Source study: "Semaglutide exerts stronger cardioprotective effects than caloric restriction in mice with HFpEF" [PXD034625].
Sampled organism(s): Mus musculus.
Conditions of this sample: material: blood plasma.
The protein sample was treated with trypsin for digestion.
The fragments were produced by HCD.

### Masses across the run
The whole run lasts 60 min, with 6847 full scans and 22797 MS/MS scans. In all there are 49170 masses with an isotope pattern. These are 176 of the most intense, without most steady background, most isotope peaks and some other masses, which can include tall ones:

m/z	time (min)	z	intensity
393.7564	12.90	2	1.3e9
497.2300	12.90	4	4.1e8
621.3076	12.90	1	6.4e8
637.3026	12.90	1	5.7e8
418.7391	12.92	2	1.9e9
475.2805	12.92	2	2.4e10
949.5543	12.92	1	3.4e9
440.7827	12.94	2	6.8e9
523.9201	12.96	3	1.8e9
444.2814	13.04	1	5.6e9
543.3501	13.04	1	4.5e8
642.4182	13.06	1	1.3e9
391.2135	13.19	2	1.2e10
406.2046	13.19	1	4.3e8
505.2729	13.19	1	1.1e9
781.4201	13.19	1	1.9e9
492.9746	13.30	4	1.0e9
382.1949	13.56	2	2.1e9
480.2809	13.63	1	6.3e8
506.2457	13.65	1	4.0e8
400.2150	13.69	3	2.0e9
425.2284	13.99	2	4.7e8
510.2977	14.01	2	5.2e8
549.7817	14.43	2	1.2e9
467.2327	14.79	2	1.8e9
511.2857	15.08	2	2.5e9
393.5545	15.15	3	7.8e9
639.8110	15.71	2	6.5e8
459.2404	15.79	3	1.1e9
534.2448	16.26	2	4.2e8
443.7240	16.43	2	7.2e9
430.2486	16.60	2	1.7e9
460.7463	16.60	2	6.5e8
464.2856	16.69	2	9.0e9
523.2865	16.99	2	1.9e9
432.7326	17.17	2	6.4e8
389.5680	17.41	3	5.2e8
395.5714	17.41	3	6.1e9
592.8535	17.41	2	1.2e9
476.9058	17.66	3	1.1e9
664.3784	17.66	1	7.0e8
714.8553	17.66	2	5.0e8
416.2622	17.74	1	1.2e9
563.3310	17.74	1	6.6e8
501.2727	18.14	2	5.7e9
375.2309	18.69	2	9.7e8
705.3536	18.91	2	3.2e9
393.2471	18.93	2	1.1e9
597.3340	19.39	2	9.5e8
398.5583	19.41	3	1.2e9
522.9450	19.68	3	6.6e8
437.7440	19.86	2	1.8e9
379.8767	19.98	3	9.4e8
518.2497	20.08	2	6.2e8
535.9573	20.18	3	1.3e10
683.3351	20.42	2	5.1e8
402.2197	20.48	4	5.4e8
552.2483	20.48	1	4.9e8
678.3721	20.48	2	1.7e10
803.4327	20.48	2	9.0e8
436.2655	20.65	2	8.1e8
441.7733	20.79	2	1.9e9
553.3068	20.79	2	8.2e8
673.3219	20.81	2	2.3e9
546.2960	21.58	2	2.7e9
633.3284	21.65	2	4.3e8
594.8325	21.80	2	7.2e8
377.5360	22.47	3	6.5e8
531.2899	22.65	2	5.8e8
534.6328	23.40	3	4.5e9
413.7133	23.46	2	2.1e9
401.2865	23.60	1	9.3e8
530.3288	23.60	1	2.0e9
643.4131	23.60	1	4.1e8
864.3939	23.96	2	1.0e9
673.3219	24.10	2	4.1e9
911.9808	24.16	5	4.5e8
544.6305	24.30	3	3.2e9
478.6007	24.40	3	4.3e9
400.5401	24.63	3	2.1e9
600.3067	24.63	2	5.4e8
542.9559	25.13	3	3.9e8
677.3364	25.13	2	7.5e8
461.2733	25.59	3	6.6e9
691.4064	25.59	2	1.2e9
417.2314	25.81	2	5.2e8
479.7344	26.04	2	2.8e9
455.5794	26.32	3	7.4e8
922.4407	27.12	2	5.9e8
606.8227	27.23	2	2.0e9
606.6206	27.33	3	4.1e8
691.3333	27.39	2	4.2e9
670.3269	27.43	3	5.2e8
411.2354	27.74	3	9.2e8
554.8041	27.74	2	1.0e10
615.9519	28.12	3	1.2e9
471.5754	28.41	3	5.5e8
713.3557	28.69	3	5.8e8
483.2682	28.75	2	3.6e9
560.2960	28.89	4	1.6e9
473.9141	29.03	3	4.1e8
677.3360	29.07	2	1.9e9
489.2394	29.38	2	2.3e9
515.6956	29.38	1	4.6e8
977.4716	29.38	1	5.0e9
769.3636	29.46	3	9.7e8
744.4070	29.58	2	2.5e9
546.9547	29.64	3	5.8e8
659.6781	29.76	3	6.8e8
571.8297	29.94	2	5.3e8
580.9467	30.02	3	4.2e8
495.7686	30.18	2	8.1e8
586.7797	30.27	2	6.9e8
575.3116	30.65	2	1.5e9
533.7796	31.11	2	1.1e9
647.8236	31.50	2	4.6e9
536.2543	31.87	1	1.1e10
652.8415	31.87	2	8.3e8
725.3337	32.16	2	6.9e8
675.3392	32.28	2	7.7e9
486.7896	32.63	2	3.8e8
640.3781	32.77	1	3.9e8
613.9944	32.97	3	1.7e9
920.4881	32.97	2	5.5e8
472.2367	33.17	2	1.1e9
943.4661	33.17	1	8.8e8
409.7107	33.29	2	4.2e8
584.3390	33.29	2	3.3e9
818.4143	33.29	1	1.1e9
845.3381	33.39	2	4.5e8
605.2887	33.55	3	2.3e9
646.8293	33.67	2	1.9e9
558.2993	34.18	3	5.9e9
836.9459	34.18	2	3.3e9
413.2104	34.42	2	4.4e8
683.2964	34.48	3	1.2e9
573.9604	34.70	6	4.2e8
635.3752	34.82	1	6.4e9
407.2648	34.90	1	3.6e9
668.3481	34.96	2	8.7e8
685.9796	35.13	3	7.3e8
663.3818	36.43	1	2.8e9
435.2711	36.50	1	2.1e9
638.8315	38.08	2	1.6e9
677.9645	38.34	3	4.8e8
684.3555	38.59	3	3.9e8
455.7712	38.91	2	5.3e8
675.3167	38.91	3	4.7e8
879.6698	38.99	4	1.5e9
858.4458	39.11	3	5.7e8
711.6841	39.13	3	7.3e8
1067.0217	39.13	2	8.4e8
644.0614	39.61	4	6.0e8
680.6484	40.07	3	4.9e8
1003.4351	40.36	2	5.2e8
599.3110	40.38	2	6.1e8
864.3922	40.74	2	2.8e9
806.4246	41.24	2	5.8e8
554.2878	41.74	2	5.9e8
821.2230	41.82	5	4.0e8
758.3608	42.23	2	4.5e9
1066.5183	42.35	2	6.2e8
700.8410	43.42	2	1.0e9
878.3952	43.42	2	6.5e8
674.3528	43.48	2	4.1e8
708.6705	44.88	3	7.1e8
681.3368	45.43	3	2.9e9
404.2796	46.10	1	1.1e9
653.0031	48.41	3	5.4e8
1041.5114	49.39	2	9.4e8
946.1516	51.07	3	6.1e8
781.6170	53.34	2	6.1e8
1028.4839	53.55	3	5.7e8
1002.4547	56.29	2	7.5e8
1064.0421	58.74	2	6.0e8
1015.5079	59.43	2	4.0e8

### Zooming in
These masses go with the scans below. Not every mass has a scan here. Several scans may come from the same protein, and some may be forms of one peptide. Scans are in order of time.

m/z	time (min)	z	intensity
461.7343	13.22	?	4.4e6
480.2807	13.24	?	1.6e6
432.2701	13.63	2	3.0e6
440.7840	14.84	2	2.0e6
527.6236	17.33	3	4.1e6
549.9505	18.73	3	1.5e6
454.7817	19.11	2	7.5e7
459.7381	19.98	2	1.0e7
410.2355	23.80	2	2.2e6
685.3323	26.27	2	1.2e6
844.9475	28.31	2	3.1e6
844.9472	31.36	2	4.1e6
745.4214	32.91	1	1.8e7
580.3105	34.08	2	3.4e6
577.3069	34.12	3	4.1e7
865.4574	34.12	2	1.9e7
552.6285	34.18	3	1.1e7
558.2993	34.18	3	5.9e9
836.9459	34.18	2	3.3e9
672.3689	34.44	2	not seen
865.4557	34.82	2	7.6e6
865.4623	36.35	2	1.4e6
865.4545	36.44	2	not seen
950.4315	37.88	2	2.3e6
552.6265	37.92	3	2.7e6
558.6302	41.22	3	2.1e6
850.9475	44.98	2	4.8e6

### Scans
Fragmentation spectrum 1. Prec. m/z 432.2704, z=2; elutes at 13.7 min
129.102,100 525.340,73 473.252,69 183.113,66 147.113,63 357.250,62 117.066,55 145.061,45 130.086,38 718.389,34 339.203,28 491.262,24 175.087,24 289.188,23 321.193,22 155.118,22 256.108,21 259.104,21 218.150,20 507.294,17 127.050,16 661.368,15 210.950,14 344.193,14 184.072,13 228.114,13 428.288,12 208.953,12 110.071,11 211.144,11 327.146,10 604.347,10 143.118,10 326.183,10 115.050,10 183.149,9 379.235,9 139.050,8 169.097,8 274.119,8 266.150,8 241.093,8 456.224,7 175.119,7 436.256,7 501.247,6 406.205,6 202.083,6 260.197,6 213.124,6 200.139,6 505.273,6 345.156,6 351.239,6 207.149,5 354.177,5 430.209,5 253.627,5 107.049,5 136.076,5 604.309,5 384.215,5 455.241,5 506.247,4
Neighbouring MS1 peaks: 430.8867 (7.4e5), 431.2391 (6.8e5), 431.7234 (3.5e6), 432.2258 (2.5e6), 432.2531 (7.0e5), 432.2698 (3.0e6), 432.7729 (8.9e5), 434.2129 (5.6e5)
Annotation:
  129.102 y1-H2O
  130.086 y1-NH3
  147.113 y1
  183.113 a2
  260.197 y2
  266.150 int PAP
  321.193 b3-H2O
  339.203 b3
  357.250 y3
  379.235 int PAPI
  428.288 y4
  436.256 b4
  507.294 b5
  525.340 y5
  604.347 b6
Interpretation: N(-17.03)LKPAPIK
Confidence: 0.70
From: Pregnancy zone protein (Pzp, Q61838), if the peptide is right

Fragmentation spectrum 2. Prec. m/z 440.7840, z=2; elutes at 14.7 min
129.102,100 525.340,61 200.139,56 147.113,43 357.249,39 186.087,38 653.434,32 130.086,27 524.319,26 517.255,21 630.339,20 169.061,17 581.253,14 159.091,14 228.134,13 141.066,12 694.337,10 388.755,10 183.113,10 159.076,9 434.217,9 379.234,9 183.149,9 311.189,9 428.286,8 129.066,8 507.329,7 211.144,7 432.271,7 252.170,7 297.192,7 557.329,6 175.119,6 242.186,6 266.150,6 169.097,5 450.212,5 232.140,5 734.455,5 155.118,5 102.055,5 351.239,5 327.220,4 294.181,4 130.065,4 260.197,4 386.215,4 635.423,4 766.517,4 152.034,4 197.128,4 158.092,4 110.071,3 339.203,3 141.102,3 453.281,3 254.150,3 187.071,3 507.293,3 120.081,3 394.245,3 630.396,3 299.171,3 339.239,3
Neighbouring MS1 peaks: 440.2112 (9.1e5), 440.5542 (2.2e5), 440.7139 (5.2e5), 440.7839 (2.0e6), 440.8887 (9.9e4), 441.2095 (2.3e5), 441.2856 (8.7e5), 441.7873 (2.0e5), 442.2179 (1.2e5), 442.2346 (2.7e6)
Annotation:
  129.102 y1-H2O
  130.086 y1-NH3
  141.102 int PA-CO
  147.113 y1
  169.097 int PA
  183.149 int PI-CO
  200.139 a2
  211.144 int PI
  228.134 b2
  242.186 y2-H2O
  254.150 b5-NH3++
  260.197 y2
  266.150 int PAP
  297.192 int KPA
  311.189 b6++
  327.220 y6++
  339.203 b3-NH3
  339.239 y3-H2O
  357.249 y3
  379.234 int PAPI
  394.245 int KPAP
  428.286 y4
  432.271 precursor-NH3++
  453.281 b4
  507.293 b5-NH3
  524.319 b5
  525.340 y5
  653.434 y6
  734.455 b7
  766.517 y7
Interpretation: NLKPAPIK
Confidence: 0.99
From: Pregnancy zone protein (Pzp, Q61838)

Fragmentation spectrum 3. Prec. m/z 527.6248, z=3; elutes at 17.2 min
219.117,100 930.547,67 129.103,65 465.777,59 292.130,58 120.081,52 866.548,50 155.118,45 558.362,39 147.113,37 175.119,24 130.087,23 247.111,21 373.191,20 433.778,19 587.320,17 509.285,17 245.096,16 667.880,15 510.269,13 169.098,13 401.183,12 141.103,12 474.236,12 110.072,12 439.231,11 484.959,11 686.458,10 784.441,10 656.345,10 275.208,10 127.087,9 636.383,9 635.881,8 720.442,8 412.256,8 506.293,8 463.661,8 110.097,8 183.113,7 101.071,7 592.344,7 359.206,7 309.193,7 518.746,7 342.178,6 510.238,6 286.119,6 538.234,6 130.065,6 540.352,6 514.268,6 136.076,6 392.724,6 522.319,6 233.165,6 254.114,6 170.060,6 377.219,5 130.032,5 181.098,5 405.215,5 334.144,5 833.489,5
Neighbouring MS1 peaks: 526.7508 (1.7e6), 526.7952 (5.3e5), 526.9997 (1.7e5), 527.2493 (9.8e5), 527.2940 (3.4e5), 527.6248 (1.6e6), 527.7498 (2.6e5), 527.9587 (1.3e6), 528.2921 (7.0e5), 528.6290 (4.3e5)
Annotation:
  120.081 immonium F
  129.103 y1-H2O
  130.087 y1-NH3
  147.113 y1
  183.113 b2-CH4SO
  219.117 a2
  245.096 int PM(+15.99)
  247.111 b2
  275.208 y2
  292.130 int SGF
  334.144 b3
  373.191 int PM(+15.99)K
  405.215 int SGFI
  412.256 int KPSV
  433.778 y8-CH4SO++
  465.777 y8++
  474.236 b5-CH4SO
  506.293 precursor-CH4SO+++
  510.238 a5
  522.319 y9++
  538.234 b5
  540.352 y5-H2O
  558.362 y5
  587.320 b6-CH4SO
  635.881 y12-CH4SO++
  636.383 y12-CH4SO++ iso1
  656.345 int PM(+15.99)KPSV
  667.880 y12++
  686.458 y6
  833.489 y7
  866.548 y8-CH4SO
  930.547 y8
Interpretation: M(+15.99)VSGFIPM(+15.99)KPSVKK
Confidence: 0.99
From: Pregnancy zone protein (Pzp, Q61838)

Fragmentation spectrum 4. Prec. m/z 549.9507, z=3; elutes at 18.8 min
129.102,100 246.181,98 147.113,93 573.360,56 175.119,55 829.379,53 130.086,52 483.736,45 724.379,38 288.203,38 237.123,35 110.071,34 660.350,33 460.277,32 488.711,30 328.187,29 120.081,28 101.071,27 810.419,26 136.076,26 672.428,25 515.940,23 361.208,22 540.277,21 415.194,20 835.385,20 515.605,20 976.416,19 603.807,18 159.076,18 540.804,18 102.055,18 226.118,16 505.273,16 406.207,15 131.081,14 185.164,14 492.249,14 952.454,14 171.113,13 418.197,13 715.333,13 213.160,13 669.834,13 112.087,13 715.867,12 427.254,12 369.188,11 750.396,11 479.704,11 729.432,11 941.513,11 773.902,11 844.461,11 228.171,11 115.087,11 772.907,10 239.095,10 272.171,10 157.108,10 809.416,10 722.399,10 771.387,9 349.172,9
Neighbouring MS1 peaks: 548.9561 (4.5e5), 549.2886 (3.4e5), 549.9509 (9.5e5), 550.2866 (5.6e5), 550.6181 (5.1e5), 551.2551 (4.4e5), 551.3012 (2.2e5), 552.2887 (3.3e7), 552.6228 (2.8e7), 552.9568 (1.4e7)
Annotation:
  102.055 immonium E
  112.087 immonium R-NH3
  129.102 y1-H2O
  130.086 y1-NH3
  131.081 a2
  147.113 y1
  159.076 b2
  228.171 y2-H2O
  246.181 y2
  328.187 int IVD
  361.208 y3
  415.194 b8++
  427.254 int VIVD
  460.277 y4
  479.704 b9-H2O++
  488.711 b9++
  573.360 y5
  672.428 y6
  715.333 b7
  773.902 y14++
  829.379 b8
  976.416 b9
Interpretation: TGERPSSNM(+15.99)VIVDVK
Confidence: 0.99
From: Pregnancy zone protein (Pzp, Q61838)

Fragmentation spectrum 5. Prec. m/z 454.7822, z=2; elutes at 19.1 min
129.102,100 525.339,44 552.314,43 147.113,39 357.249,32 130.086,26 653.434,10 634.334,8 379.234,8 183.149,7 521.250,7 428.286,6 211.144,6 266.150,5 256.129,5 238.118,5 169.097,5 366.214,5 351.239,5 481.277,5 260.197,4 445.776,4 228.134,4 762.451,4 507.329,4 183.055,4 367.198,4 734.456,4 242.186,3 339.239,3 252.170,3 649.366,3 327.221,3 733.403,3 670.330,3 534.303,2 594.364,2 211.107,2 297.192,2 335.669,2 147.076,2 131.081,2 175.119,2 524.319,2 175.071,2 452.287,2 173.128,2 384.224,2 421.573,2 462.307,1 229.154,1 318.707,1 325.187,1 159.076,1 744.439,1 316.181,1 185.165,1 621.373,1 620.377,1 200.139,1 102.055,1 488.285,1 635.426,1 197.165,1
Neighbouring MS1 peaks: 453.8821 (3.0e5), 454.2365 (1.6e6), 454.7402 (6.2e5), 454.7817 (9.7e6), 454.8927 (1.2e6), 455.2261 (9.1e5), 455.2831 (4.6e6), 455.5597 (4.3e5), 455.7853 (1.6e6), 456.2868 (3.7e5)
Relative to scan 2, the neutral mass is about 28.00 Da heavier. Shared peaks include that scan's y1, y2, y3, y4, y5, y6 and y6++. Shifted by that mass, divided by the ion's charge: scan 2's b2 to 256.129, b4 to 481.277, b5 to 552.314, b6++ to 325.187, b7 to 762.451.
Annotation:
  129.102 y1-H2O
  130.086 y1-NH3
  147.113 y1
  169.097 int PA
  183.149 int PI-CO
  211.144 int PI
  228.134 a2
  238.118 b2-H2O
  242.186 y2-H2O
  256.129 b2
  260.197 y2
  266.150 int PAP
  297.192 int KPA
  316.181 b6-H2O++
  318.707 y6-NH3++
  325.187 b6++
  327.221 y6++
  339.239 y3-H2O
  357.249 y3
  366.214 b3-H2O
  367.198 b3-NH3
  379.234 int PAPI
  384.224 b3
  428.286 y4
  445.776 precursor-H2O++
  481.277 b4
  524.319 a5
  525.339 y5
  534.303 b5-H2O
  552.314 b5
  621.373 a6
  649.366 b6
  653.434 y6
  734.456 a7
  744.439 b7-H2O
  762.451 b7
Interpretation: (+27.99)-NLKPAPIK
Confidence: 0.90
From: Pregnancy zone protein (Pzp, Q61838)

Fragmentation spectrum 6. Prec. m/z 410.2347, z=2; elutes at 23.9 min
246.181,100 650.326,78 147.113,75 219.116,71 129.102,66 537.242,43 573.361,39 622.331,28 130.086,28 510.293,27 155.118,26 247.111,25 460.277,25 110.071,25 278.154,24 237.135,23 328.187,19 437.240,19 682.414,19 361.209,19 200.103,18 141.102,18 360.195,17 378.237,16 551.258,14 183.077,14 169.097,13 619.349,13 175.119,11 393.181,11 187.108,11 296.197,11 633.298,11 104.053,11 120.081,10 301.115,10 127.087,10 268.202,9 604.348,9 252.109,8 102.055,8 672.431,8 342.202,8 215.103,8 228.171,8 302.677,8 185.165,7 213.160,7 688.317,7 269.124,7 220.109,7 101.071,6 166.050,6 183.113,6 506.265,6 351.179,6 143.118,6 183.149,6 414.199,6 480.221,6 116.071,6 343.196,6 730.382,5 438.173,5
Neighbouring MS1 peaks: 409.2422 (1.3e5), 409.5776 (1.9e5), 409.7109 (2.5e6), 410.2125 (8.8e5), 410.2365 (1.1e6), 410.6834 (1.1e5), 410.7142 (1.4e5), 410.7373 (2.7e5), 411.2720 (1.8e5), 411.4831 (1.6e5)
Relative to scan 4, the neutral mass is about 828.38 Da lighter. The peaks in common include that scan's y1, y2, y3, y4, y5 and y6.
Annotation:
  104.053 immonium M
  129.102 y1-H2O
  130.086 y1-NH3
  147.113 y1
  183.113 b2-CH4SO
  219.116 a2
  228.171 y2-H2O
  246.181 y2
  247.111 b2
  296.197 b3-CH4SO
  328.187 int IVD
  343.196 y3-H2O
  360.195 b3
  361.209 y3
  378.237 precursor-CH4SO++
  460.277 y4
  510.293 b5-CH4SO
  573.361 y5
  672.431 y6
Interpretation: M(+15.99)VIVDVK
Confidence: 0.99
From: Pregnancy zone protein (Pzp, Q61838)

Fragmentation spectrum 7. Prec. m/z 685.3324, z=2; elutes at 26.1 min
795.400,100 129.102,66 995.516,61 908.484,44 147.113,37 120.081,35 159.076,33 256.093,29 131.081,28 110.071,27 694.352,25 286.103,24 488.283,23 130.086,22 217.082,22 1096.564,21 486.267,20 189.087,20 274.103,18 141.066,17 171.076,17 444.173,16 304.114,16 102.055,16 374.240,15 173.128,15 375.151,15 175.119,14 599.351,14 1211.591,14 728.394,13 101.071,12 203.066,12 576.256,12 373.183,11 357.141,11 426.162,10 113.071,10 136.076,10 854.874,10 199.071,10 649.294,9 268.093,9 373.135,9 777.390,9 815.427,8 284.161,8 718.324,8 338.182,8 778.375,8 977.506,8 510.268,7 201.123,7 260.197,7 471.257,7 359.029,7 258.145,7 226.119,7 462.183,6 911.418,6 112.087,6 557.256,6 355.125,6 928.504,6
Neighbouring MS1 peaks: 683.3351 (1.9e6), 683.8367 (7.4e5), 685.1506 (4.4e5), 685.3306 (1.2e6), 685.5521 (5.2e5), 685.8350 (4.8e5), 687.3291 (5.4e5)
Annotation: nothing assigned
Interpretation: no confident match

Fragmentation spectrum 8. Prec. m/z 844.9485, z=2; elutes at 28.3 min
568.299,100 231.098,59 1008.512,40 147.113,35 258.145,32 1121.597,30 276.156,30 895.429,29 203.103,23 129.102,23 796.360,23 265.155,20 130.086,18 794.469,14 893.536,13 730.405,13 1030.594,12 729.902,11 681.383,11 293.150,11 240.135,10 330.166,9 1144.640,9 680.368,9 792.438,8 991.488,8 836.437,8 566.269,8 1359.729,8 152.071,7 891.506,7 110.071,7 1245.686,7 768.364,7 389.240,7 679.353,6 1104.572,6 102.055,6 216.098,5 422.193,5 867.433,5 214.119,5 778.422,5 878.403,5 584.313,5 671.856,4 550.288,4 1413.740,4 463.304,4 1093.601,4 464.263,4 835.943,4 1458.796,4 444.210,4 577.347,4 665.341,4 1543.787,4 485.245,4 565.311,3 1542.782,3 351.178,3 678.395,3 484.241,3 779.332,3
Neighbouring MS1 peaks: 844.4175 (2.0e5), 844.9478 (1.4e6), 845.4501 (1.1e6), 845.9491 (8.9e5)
Annotation: nothing assigned
Interpretation: none found

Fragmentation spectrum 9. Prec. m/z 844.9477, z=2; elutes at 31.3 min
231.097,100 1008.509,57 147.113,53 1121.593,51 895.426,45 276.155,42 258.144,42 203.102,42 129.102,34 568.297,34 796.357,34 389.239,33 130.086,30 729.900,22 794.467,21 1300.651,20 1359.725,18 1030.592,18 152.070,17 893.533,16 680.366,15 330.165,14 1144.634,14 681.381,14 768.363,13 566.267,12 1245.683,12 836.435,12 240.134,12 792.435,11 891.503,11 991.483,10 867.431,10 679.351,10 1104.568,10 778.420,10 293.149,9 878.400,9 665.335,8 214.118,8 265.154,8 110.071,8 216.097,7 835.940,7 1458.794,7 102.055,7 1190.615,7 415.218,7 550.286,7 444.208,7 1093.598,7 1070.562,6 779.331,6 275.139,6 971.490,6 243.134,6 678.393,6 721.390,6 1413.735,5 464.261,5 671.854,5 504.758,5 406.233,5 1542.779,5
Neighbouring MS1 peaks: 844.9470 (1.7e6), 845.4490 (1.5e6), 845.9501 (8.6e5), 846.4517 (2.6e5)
Annotation: nothing assigned
Interpretation: unidentified

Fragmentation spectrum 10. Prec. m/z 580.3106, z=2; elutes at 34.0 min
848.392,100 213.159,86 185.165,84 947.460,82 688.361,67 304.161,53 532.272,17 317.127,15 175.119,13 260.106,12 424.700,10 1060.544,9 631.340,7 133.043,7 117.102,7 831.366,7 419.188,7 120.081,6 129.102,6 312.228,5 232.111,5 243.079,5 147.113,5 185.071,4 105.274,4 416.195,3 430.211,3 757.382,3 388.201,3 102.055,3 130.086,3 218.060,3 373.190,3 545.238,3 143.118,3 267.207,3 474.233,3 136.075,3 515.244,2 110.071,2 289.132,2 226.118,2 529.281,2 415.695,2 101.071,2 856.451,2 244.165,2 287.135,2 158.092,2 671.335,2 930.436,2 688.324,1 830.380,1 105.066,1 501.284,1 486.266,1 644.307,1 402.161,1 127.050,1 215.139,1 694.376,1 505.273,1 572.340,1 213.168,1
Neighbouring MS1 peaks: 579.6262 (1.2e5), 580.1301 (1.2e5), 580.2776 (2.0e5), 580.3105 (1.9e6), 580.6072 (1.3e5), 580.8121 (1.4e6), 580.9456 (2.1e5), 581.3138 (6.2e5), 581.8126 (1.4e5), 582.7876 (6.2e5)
Annotation:
  102.055 immonium E
  133.043 immonium C(cam)
  158.092 y1-NH3
  175.119 y1
  185.165 a2
  213.159 b2
  218.060 int C(+57.02)G
  232.111 int VC(+57.02)-CO
  260.106 int VC(+57.02)
  287.135 y2-NH3
  304.161 y2
  312.228 b3
  317.127 int VC(+57.02)G
  373.190 int LVC(+57.02)
  402.161 y3-NH3
  415.695 y7-H2O++
  416.195 int VC(+57.02)GV
  419.188 y3
  424.700 y7++
  430.211 int LVC(+57.02)G
  474.233 y8++
  501.284 a5
  515.244 y4-NH3
  529.281 b5
  532.272 y4
  631.340 y5
  671.335 y6-NH3
  688.361 y6
  830.380 y7-H2O
  831.366 y7-NH3
  848.392 y7
  856.451 b8
  930.436 y8-NH3
  947.460 y8
  1060.544 y9
Interpretation: VLVC(+57.02)GVLDER
Confidence: 0.99
From: Oncoprotein-induced transcript 3 protein (Oit3, Q8R4V5)

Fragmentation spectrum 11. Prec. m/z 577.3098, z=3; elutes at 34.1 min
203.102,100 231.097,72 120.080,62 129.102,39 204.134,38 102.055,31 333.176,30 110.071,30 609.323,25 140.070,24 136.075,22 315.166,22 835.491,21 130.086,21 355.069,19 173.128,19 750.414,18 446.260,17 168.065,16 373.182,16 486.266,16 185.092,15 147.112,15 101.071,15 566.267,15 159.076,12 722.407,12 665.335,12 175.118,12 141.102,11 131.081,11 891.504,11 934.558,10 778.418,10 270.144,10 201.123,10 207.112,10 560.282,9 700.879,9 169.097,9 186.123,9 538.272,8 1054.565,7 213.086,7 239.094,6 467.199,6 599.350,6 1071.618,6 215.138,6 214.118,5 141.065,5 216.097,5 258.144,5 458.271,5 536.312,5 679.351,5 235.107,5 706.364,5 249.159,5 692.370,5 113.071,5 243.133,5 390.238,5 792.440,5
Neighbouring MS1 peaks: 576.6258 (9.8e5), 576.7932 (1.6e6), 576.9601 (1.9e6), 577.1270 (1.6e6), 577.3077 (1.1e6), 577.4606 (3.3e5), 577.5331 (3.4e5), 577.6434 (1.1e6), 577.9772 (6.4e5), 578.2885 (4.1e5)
Annotation:
  102.055 immonium E
  110.071 immonium H
  129.102 y1-H2O
  130.086 y1-NH3
  136.075 immonium Y
  147.112 y1
  186.123 int VN-CO
  203.102 a2
  213.086 b2-H2O
  214.118 int VN
  216.097 int NT
  231.097 b2
  315.166 y2-H2O
  333.176 y2
  390.238 int LIY
  446.260 y3
  467.199 int NTNH
  536.312 y8++
  609.323 y4
  692.370 y11-NH3++
  700.879 y11++
  722.407 y5
  750.414 y12++
  835.491 y6
  934.558 y7
  1071.618 y8
Interpretation: TEVNTNHVLIYIE(+57.02)K
Confidence: 0.75
From: Pregnancy zone protein (Pzp, Q61838), if the peptide is right

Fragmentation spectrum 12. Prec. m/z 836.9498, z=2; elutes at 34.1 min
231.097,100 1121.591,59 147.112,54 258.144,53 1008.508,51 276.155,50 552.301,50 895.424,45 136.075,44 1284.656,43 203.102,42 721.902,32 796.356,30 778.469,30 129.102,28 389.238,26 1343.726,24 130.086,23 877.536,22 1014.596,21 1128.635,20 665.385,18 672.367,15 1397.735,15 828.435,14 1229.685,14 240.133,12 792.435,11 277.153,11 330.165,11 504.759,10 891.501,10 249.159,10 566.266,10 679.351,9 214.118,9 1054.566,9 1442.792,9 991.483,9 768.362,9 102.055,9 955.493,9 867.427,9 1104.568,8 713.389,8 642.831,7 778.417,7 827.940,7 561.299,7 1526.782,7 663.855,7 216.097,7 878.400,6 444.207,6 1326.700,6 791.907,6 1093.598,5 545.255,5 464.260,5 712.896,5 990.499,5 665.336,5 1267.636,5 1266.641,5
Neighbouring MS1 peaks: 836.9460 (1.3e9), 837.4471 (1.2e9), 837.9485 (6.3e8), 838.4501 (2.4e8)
Annotation:
  102.055 immonium E
  129.102 y1-H2O
  130.086 y1-NH3
  136.075 immonium Y
  147.112 y1
  203.102 a2
  214.118 int VN
  216.097 int NT
  231.097 b2
  249.159 int IY-CO
  258.144 y2-H2O
  276.155 y2
  277.153 int IY
  330.165 b3
  389.238 y3
  444.207 b4
  464.260 int NHVL
  504.759 b9++
  545.255 b5
  552.301 y4
  561.299 b10++
  642.831 b11++
  663.855 y11-NH3++
  665.385 y5
  672.367 y11++
  712.896 y12-H2O++
  713.389 y12-NH3++
  721.902 y12++
  768.362 a7
  778.469 y6
  796.356 b7
  827.940 precursor-H2O++
  828.435 precursor-NH3++
  867.427 a8
  877.536 y7
  878.400 b8-NH3
  895.424 b8
  990.499 b9-H2O
  991.483 b9-NH3
  1008.508 b9
  1014.596 y8
  1093.598 a10
  1104.568 b10-NH3
  1121.591 b10
  1128.635 y9
  1229.685 y10
  1266.641 b11-H2O
  1267.636 b11-NH3
  1284.656 b11
  1326.700 y11-NH3
  1343.726 y11
  1397.735 b12
  1442.792 y12
  1526.782 b13
Interpretation: TEVNTNHVLIYIEK
Confidence: 0.99
From: Pregnancy zone protein (Pzp, Q61838)

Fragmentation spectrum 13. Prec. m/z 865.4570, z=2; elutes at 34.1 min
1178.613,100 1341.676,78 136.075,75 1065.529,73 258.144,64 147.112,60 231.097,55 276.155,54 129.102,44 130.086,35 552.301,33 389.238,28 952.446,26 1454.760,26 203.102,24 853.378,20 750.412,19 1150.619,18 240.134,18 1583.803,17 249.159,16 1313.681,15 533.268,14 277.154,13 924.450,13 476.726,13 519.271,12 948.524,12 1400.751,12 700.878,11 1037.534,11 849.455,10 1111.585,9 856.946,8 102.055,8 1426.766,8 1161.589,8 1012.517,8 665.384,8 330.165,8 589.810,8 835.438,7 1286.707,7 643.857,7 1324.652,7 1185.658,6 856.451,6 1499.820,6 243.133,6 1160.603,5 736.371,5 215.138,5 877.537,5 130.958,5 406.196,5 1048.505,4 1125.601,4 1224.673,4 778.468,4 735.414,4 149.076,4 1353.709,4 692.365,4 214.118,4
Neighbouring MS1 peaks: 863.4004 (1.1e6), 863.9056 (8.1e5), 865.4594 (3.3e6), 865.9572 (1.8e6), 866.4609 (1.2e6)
Relative to scan 12, this peptide measures about 57.01 Da heavier. Recurring here: scan 12's b3, y1, y2, y3, y4, y5, y6 and y7. Shifted by that mass, divided by the ion's charge: that scan's b7 to 853.378, b8 to 952.446, b9 to 1065.529, b9++ to 533.268, b10 to 1178.613.
Annotation:
  102.055 immonium E
  129.102 y1-H2O
  130.086 y1-NH3
  136.075 immonium Y
  147.112 y1
  203.102 a2
  214.118 int VN
  215.138 int IE-CO
  231.097 b2
  243.133 int IE
  249.159 int IY-CO
  258.144 y2-H2O
  276.155 y2
  277.154 int IY
  330.165 b3
  389.238 y3
  406.196 int YIE
  476.726 b8++
  533.268 b9++
  552.301 y4
  589.810 b10++
  643.857 y10++
  665.384 y5
  692.365 y11-NH3++
  700.878 y11++
  750.412 y12++
  778.468 y6
  853.378 b7
  856.451 precursor-H2O++
  856.946 precursor-NH3++
  877.537 y7
  924.450 a8
  952.446 b8
  1037.534 a9
  1048.505 b9-NH3
  1065.529 b9
  1150.619 a10
  1160.603 b10-H2O
  1161.589 b10-NH3
  1178.613 b10
  1185.658 y9
  1286.707 y10
  1313.681 a11
  1324.652 b11-NH3
  1341.676 b11
  1400.751 y11
  1426.766 a12
  1454.760 b12
  1499.820 y12
  1583.803 b13
Interpretation: TEVNTNH(+57.02)VLIYIEK
Confidence: 0.75
From: Pregnancy zone protein (Pzp, Q61838), if the peptide is right

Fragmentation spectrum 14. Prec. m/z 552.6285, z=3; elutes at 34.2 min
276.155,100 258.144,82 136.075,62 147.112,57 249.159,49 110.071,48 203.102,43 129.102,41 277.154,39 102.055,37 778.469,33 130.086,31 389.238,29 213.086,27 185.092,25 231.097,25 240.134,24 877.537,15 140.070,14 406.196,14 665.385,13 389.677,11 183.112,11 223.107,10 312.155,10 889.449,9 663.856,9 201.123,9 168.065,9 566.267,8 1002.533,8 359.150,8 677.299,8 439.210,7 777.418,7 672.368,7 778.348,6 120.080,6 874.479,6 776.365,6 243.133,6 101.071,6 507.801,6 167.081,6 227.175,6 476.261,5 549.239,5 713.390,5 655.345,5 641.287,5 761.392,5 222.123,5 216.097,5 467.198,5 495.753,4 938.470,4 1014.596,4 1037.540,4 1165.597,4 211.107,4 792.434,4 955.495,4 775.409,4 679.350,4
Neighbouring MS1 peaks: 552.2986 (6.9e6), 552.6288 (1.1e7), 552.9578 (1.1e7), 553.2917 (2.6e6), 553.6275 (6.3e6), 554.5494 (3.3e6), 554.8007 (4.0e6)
Annotation:
  102.055 immonium E
  110.071 immonium H
  129.102 y1-H2O
  130.086 y1-NH3
  136.075 immonium Y
  147.112 y1
  203.102 a2
  213.086 b2-H2O
  216.097 int TN
  227.175 int LI
  231.097 b2
  243.133 int IE
  249.159 int IY-CO
  258.144 y2-H2O
  276.155 y2
  277.154 int IY
  312.155 b3-H2O
  389.238 y3
  406.196 int YIE
  507.801 y8++
  655.345 y11-NH3++
  663.856 y11++
  665.385 y5
  713.390 y12++
  778.469 y6
  877.537 y7
  1014.596 y8
Interpretation: TEVN(-17.03)TNHVLIYIEK
Confidence: 0.35
Not ruled out: TEVNTN(-17.03)HVLIYIEK (confidence 0.35)
Same sequence; the site is what is uncertain.
From: Pregnancy zone protein (Pzp, Q61838), if the peptide is right

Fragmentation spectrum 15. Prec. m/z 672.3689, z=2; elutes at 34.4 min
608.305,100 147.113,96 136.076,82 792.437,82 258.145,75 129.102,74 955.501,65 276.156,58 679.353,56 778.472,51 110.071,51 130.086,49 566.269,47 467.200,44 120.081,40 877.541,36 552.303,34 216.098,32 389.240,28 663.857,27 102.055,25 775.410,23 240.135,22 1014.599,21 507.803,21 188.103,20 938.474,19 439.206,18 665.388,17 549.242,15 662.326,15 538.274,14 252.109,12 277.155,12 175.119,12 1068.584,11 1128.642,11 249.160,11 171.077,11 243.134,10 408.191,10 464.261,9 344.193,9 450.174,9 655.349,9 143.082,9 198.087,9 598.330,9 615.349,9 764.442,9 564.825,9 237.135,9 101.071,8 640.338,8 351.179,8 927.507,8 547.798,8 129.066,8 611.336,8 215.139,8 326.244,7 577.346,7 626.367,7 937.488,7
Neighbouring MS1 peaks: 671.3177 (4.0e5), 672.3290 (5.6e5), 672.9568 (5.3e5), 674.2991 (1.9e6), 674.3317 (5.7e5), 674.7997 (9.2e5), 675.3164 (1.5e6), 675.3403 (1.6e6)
Against scan 12, the neutral mass is about 329.16 Da lighter. The peaks in common include that scan's y2, y3, y4, y5, y6, y7, y8 and y9. Moved by the same mass: that scan's b5 to 216.098 (b2 here), b7 to 467.200 (b4 here), b8 to 566.269 (b5 here), b9 to 679.353 (b6 here), b10 to 792.437 (b7 here).
Annotation:
  102.055 immonium E
  110.071 immonium H
  129.102 y1-H2O
  130.086 y1-NH3
  136.076 immonium Y
  147.113 y1
  188.103 a2
  198.087 b2-H2O
  215.139 int IE-CO
  216.098 b2
  237.135 int HV
  243.134 int IE
  249.160 int IY-CO
  252.109 int NH
  258.145 y2-H2O
  276.156 y2
  277.155 int IY
  326.244 int VLI
  351.179 int NHV
  389.240 y3
  439.206 a4
  450.174 b4-NH3
  464.261 int NHVL
  467.200 b4
  507.803 y8++
  538.274 a5
  549.242 b5-NH3
  552.303 y4
  564.825 y9++
  566.269 b5
  615.349 y10++
  662.326 b6-NH3
  663.857 precursor-NH3++
  665.388 y5
  679.353 b6
  764.442 a7
  775.410 b7-NH3
  778.472 y6
  792.437 b7
  877.541 y7
  927.507 a8
  937.488 b8-H2O
  938.474 b8-NH3
  955.501 b8
  1014.599 y8
  1068.584 b9
  1128.642 y9
Interpretation: NTNHVLIYIEK
Confidence: 0.99
From: Pregnancy zone protein (Pzp, Q61838)

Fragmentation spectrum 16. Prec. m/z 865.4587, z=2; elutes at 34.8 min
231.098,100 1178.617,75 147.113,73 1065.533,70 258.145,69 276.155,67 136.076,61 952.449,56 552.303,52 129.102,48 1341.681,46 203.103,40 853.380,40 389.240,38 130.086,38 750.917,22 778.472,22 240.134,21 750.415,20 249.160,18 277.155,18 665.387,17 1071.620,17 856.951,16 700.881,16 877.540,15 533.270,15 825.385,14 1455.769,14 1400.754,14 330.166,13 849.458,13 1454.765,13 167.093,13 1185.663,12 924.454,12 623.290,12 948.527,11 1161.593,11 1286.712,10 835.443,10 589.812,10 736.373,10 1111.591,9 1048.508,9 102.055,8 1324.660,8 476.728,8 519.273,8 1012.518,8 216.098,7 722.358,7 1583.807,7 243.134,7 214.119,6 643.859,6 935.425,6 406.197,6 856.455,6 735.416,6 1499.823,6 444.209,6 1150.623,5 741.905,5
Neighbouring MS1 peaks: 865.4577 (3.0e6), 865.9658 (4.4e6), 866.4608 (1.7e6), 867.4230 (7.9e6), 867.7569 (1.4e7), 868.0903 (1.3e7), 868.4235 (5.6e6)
Relative to scan 12, this peptide measures about 57.02 Da heavier. Recurring here: that scan's b4, y1, y2, y3, y4, y5, y6 and y7. Moved by the same mass, divided by the ion's charge: that scan's b7 to 853.380, b8 to 952.449, b9 to 1065.533, b9++ to 533.270, b10 to 1178.617.
Annotation:
  102.055 immonium E
  129.102 y1-H2O
  130.086 y1-NH3
  136.076 immonium Y
  147.113 y1
  203.103 a2
  214.119 int VN
  216.098 int NT
  231.098 b2
  243.134 int IE
  249.160 int IY-CO
  258.145 y2-H2O
  276.155 y2
  277.155 int IY
  330.166 b3
  389.240 y3
  406.197 int YIE
  444.209 b4
  476.728 b8++
  533.270 b9++
  552.303 y4
  589.812 b10++
  643.859 y10++
  665.387 y5
  700.881 y11++
  741.905 y12-NH3++
  750.415 y12++
  750.917 y12++ iso1
  778.472 y6
  825.385 a7
  853.380 b7
  856.455 precursor-H2O++
  856.951 precursor-NH3++
  877.540 y7
  924.454 a8
  935.425 b8-NH3
  952.449 b8
  1048.508 b9-NH3
  1065.533 b9
  1071.620 y8
  1150.623 a10
  1161.593 b10-NH3
  1178.617 b10
  1185.663 y9
  1286.712 y10
  1324.660 b11-NH3
  1341.681 b11
  1400.754 y11
  1454.765 b12
  1455.769 b12 iso1
  1499.823 y12
  1583.807 b13
Interpretation: TEVNTNH(+57.02)VLIYIEK
Confidence: 0.90
From: Pregnancy zone protein (Pzp, Q61838)

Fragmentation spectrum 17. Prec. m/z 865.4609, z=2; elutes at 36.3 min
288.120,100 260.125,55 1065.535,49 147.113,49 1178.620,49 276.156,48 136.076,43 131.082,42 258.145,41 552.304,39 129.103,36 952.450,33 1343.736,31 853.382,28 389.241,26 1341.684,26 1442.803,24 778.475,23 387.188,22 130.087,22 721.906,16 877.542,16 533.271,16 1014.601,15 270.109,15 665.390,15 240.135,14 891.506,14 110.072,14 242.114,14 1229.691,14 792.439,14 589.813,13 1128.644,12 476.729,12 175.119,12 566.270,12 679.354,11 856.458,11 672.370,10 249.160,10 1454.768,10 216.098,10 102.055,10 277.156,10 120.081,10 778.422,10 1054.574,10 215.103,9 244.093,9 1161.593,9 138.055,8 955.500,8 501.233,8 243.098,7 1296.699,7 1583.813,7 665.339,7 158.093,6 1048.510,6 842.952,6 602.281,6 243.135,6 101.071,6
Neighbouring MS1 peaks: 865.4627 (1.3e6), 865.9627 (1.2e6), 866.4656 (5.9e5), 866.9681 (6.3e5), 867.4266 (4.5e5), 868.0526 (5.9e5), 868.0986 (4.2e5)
The same precursor as scan 16, but 2 min later. A modification may sit on another residue here, which would move the fragments between the two sites. Shared peaks include that scan's b13, y1, y2, y3, y4, y5, y6 and y7.
Annotation:
  102.055 immonium E
  110.072 immonium H
  129.103 y1-H2O
  130.087 y1-NH3
  136.076 immonium Y
  147.113 y1
  216.098 int NT
  243.135 int IE
  249.160 int IY-CO
  258.145 y2-H2O
  260.125 a2
  270.109 b2-H2O
  276.156 y2
  277.156 int IY
  288.120 b2
  387.188 b3
  389.241 y3
  476.729 b8++
  501.233 b4
  533.271 b9++
  552.304 y4
  589.813 b10++
  602.281 b5
  665.390 y5
  672.370 y11++
  721.906 y12++
  778.475 y6
  853.382 b7
  856.458 precursor-H2O++
  877.542 y7
  952.450 b8
  1014.601 y8
  1048.510 b9-NH3
  1065.535 b9
  1128.644 y9
  1161.593 b10-NH3
  1178.620 b10
  1229.691 y10
  1341.684 b11
  1343.736 y11
  1442.803 y12
  1454.768 b12
  1583.813 b13
Interpretation: TE(+57.02)VNTNHVLIYIEK
Confidence: 0.65
Not ruled out: (+57.02)-TEVNTNHVLIYIEK (confidence 0.05)
Same sequence; the site is what is uncertain.
From: Pregnancy zone protein (Pzp, Q61838), if the peptide is right

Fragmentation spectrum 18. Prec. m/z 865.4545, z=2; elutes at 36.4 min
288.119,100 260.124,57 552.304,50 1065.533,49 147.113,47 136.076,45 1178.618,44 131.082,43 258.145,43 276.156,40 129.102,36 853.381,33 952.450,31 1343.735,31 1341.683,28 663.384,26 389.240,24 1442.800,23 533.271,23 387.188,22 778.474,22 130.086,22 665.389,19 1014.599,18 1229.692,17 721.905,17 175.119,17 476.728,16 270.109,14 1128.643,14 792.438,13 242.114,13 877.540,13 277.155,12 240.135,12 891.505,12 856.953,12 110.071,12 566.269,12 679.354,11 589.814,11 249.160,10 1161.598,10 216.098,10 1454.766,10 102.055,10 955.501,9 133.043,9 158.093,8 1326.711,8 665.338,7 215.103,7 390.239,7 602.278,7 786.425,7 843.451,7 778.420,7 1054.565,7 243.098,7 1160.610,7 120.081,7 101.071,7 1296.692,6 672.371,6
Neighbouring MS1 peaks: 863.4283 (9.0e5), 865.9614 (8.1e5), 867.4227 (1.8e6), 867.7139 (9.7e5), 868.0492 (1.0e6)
Annotation:
  102.055 immonium E
  110.071 immonium H
  129.102 y1-H2O
  130.086 y1-NH3
  131.082 a1
  136.076 immonium Y
  147.113 y1
  216.098 int NT
  249.160 int IY-CO
  258.145 y2-H2O
  260.124 a2
  270.109 b2-H2O
  276.156 y2
  277.155 int IY
  288.119 b2
  387.188 b3
  389.240 y3
  390.239 int LIY
  476.728 b8++
  533.271 b9++
  552.304 y4
  589.814 b10++
  602.278 b5
  665.389 y5
  672.371 y11++
  721.905 y12++
  778.474 y6
  786.425 y13++
  853.381 b7
  856.953 precursor-NH3++
  877.540 y7
  952.450 b8
  1014.599 y8
  1065.533 b9
  1128.643 y9
  1160.610 b10-H2O
  1161.598 b10-NH3
  1178.618 b10
  1229.692 y10
  1326.711 y11-NH3
  1341.683 b11
  1343.735 y11
  1442.800 y12
  1454.766 b12
Interpretation: (+57.02)-TEVNTNHVLIYIEK
Confidence: 0.40
Not ruled out: TE(+57.02)VNTNHVLIYIEK (confidence 0.40)
Same sequence; the site is what is uncertain.
From: Pregnancy zone protein (Pzp, Q61838), if the peptide is right

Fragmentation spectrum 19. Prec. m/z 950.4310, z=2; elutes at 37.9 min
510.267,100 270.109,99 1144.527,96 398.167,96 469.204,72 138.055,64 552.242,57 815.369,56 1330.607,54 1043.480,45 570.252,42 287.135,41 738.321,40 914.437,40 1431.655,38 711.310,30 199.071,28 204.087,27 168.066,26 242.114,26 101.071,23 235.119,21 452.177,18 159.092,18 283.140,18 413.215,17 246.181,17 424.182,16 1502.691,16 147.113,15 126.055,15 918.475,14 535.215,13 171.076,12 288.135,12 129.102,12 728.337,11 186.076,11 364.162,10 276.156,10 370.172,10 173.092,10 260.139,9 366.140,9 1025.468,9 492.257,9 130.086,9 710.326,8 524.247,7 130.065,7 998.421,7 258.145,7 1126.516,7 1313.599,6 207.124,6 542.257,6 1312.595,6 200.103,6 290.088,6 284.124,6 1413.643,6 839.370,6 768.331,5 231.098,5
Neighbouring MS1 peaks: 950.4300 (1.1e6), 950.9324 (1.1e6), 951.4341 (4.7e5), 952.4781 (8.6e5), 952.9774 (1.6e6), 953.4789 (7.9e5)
Annotation: nothing assigned
Interpretation: unassigned

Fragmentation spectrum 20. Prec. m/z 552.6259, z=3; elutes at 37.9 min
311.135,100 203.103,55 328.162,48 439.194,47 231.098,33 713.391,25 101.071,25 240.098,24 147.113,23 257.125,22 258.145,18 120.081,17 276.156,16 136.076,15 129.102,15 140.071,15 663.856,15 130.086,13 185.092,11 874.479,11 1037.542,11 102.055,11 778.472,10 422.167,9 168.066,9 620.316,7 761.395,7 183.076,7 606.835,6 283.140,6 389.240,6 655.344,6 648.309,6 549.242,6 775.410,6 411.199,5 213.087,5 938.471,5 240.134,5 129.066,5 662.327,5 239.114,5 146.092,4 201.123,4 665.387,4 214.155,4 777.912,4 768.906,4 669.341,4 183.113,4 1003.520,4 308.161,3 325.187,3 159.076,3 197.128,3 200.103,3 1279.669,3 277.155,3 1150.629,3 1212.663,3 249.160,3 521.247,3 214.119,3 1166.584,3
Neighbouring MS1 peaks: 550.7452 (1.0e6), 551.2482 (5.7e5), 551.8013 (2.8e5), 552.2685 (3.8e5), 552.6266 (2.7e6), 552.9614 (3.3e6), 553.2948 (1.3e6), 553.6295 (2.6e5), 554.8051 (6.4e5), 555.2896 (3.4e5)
Against scan 12, the neutral mass is about 17.03 Da lighter. The peaks in common include scan 12's b2, y1, y2, y3, y5 and y6. Shifted by that mass, divided by the ion's charge: scan 12's y10 to 1212.663, y11++ to 663.856, y12++ to 713.391.
Annotation:
  102.055 immonium E
  129.102 y1-H2O
  130.086 y1-NH3
  136.076 immonium Y
  147.113 y1
  203.103 a2
  213.087 b2-H2O
  231.098 b2
  258.145 y2-H2O
  276.156 y2
  389.240 y3
  606.835 y10++
  655.344 y11-NH3++
  663.856 y11++
  665.387 y5
  713.391 y12++
  768.906 y13-H2O++
  777.912 y13++
  778.472 y6
  1212.663 y10
Interpretation: TEVNTN(-17.03)HVLIYIEK
Confidence: 0.70
From: Pregnancy zone protein (Pzp, Q61838), if the peptide is right

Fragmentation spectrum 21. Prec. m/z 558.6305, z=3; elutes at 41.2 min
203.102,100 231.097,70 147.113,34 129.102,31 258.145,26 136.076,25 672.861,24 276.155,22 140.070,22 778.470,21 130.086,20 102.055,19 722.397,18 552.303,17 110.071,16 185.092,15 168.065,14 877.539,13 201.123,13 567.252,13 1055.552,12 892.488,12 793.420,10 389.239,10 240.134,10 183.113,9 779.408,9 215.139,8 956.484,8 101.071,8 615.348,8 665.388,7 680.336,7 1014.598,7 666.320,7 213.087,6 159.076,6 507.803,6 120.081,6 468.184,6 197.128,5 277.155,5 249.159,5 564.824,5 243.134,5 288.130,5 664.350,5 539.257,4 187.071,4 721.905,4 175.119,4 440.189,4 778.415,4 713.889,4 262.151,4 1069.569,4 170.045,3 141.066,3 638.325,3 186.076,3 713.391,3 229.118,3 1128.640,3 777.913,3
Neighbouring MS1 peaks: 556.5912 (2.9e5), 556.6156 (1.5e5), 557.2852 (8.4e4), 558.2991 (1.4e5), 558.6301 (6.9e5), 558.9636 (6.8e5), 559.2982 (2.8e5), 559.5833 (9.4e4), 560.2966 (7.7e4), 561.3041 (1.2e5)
Compared with scan 12, this peptide measures about 0.98 Da heavier. Recurring here: scan 12's y2, y3, y4, y5, y6, y7, y8 and y9. Moved by the same mass, divided by the ion's charge: scan 12's y11++ to 672.861, y12++ to 722.397.
Annotation:
  102.055 immonium E
  110.071 immonium H
  129.102 y1-H2O
  130.086 y1-NH3
  136.076 immonium Y
  147.113 y1
  201.123 int EV-CO
  203.102 a2
  213.087 b2-H2O
  215.139 int IE-CO
  229.118 int EV
  231.097 b2
  243.134 int IE
  249.159 int IY-CO
  258.145 y2-H2O
  276.155 y2
  277.155 int IY
  389.239 y3
  468.184 int N(+0.98)TNH
  507.803 y8++
  552.303 y4
  564.824 y9++
  615.348 y10++
  664.350 y11-NH3++
  665.388 y5
  672.861 y11++
  713.391 y12-H2O++
  713.889 y12-NH3++
  722.397 y12++
  777.913 y13-H2O++
  778.415 y13-H2O++ iso1
  778.470 y6
  877.539 y7
  1014.598 y8
  1128.640 y9
Interpretation: TEVN(+0.98)TNHVLIYIEK
Confidence: 0.99
From: Pregnancy zone protein (Pzp, Q61838)

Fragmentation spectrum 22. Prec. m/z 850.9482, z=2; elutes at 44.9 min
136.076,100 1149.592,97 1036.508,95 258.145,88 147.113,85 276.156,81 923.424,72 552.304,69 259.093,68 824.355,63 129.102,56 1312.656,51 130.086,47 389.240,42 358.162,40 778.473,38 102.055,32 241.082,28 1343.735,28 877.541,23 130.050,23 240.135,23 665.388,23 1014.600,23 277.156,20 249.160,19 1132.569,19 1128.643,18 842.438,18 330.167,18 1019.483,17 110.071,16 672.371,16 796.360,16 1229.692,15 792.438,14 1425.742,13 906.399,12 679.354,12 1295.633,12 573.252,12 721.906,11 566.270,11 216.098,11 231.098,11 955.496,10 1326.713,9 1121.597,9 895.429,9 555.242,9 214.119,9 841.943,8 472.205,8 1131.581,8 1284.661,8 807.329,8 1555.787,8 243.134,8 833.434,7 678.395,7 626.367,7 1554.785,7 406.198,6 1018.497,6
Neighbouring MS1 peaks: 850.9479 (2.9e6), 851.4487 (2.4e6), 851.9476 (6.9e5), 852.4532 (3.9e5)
Against scan 12, the neutral mass is about 28.00 Da heavier. Recurring here: that scan's y6, y7, y8, y9, y10, y11, y11++ and y12++. Moved by the same mass: that scan's b2 to 259.093, b3 to 358.162, b4 to 472.205, b5 to 573.252, b7 to 824.355.
Annotation:
  102.055 a1
  110.071 immonium H
  129.102 y1-H2O
  130.050 b1
  130.086 y1-NH3
  136.076 immonium Y
  147.113 y1
  214.119 int VN
  216.098 int NT
  231.098 a2
  241.082 b2-H2O
  243.134 int IE
  249.160 int IY-CO
  258.145 y2-H2O
  259.093 b2
  276.156 y2
  277.156 int IY
  330.167 a3
  358.162 b3
  389.240 y3
  406.198 int YIE
  472.205 b4
  552.304 y4
  555.242 b5-H2O
  573.252 b5
  665.388 y5
  672.371 y11++
  721.906 y12++
  778.473 y6
  796.360 a7
  807.329 b7-NH3
  824.355 b7
  841.943 precursor-H2O++
  842.438 precursor-NH3++
  877.541 y7
  895.429 a8
  906.399 b8-NH3
  923.424 b8
  1014.600 y8
  1018.497 b9-H2O
  1019.483 b9-NH3
  1036.508 b9
  1121.597 a10
  1128.643 y9
  1131.581 b10-H2O
  1132.569 b10-NH3
  1149.592 b10
  1229.692 y10
  1284.661 a11
  1295.633 b11-NH3
  1312.656 b11
  1326.713 y11-NH3
  1343.735 y11
  1425.742 b12
  1554.785 b13
  1555.787 b13 iso1
Interpretation: (+27.99)-TEVNTNHVLIYIEK
Confidence: 0.55
Not ruled out: T(+27.99)EVNTNHVLIYIEK (confidence 0.30)
Same sequence; the site is what is uncertain.
From: Pregnancy zone protein (Pzp, Q61838)

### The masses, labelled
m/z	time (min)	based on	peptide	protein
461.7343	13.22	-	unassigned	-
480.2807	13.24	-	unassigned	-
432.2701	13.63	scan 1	N(-17.03)LKPAPIK (uncertain)	Pzp, if the peptide is right
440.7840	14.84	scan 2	NLKPAPIK	Pzp
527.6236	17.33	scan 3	M(+15.99)VSGFIPM(+15.99)KPSVKK	Pzp
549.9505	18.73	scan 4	TGERPSSNM(+15.99)VIVDVK	Pzp
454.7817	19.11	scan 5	(+27.99)-NLKPAPIK	Pzp
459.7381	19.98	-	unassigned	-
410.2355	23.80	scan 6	M(+15.99)VIVDVK	Pzp
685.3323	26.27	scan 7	unassigned	-
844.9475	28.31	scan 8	unassigned	-
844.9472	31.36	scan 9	unassigned	-
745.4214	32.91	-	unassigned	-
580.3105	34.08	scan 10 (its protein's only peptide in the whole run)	VLVC(+57.02)GVLDER	Oit3 (rests on one peptide)
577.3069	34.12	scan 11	TEVNTNHVLIYIE(+57.02)K (uncertain)	Pzp, if the peptide is right
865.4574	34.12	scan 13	TEVNTNH(+57.02)VLIYIEK (uncertain)	Pzp, if the peptide is right
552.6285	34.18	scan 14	TEVN(-17.03)TNHVLIYIEK (only a guess)	Pzp, if the peptide is right
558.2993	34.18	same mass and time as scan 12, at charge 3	TEVNTNHVLIYIEK	Pzp
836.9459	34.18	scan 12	TEVNTNHVLIYIEK	Pzp
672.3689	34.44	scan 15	NTNHVLIYIEK	Pzp
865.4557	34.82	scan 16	TEVNTNH(+57.02)VLIYIEK	Pzp
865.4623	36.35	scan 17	TE(+57.02)VNTNHVLIYIEK (uncertain)	Pzp, if the peptide is right
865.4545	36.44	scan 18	(+57.02)-TEVNTNHVLIYIEK (only a guess)	Pzp, if the peptide is right
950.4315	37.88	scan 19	unassigned	-
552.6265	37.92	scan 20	TEVNTN(-17.03)HVLIYIEK (uncertain)	Pzp, if the peptide is right
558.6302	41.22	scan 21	TEVN(+0.98)TNHVLIYIEK	Pzp
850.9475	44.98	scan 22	(+27.99)-TEVNTNHVLIYIEK (site uncertain)	Pzp

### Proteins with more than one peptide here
- Scans 2, 3, 4, 5, 6, 12, 15, 16, 21 and 22: 6 peptides of Pregnancy zone protein (Pzp, Q61838). These scans cover residues 1389-1417, 1427-1440 and 1460-1467 of its 1495 residues. Scans 1, 11, 13, 14, 17, 18 and 20 may belong here too.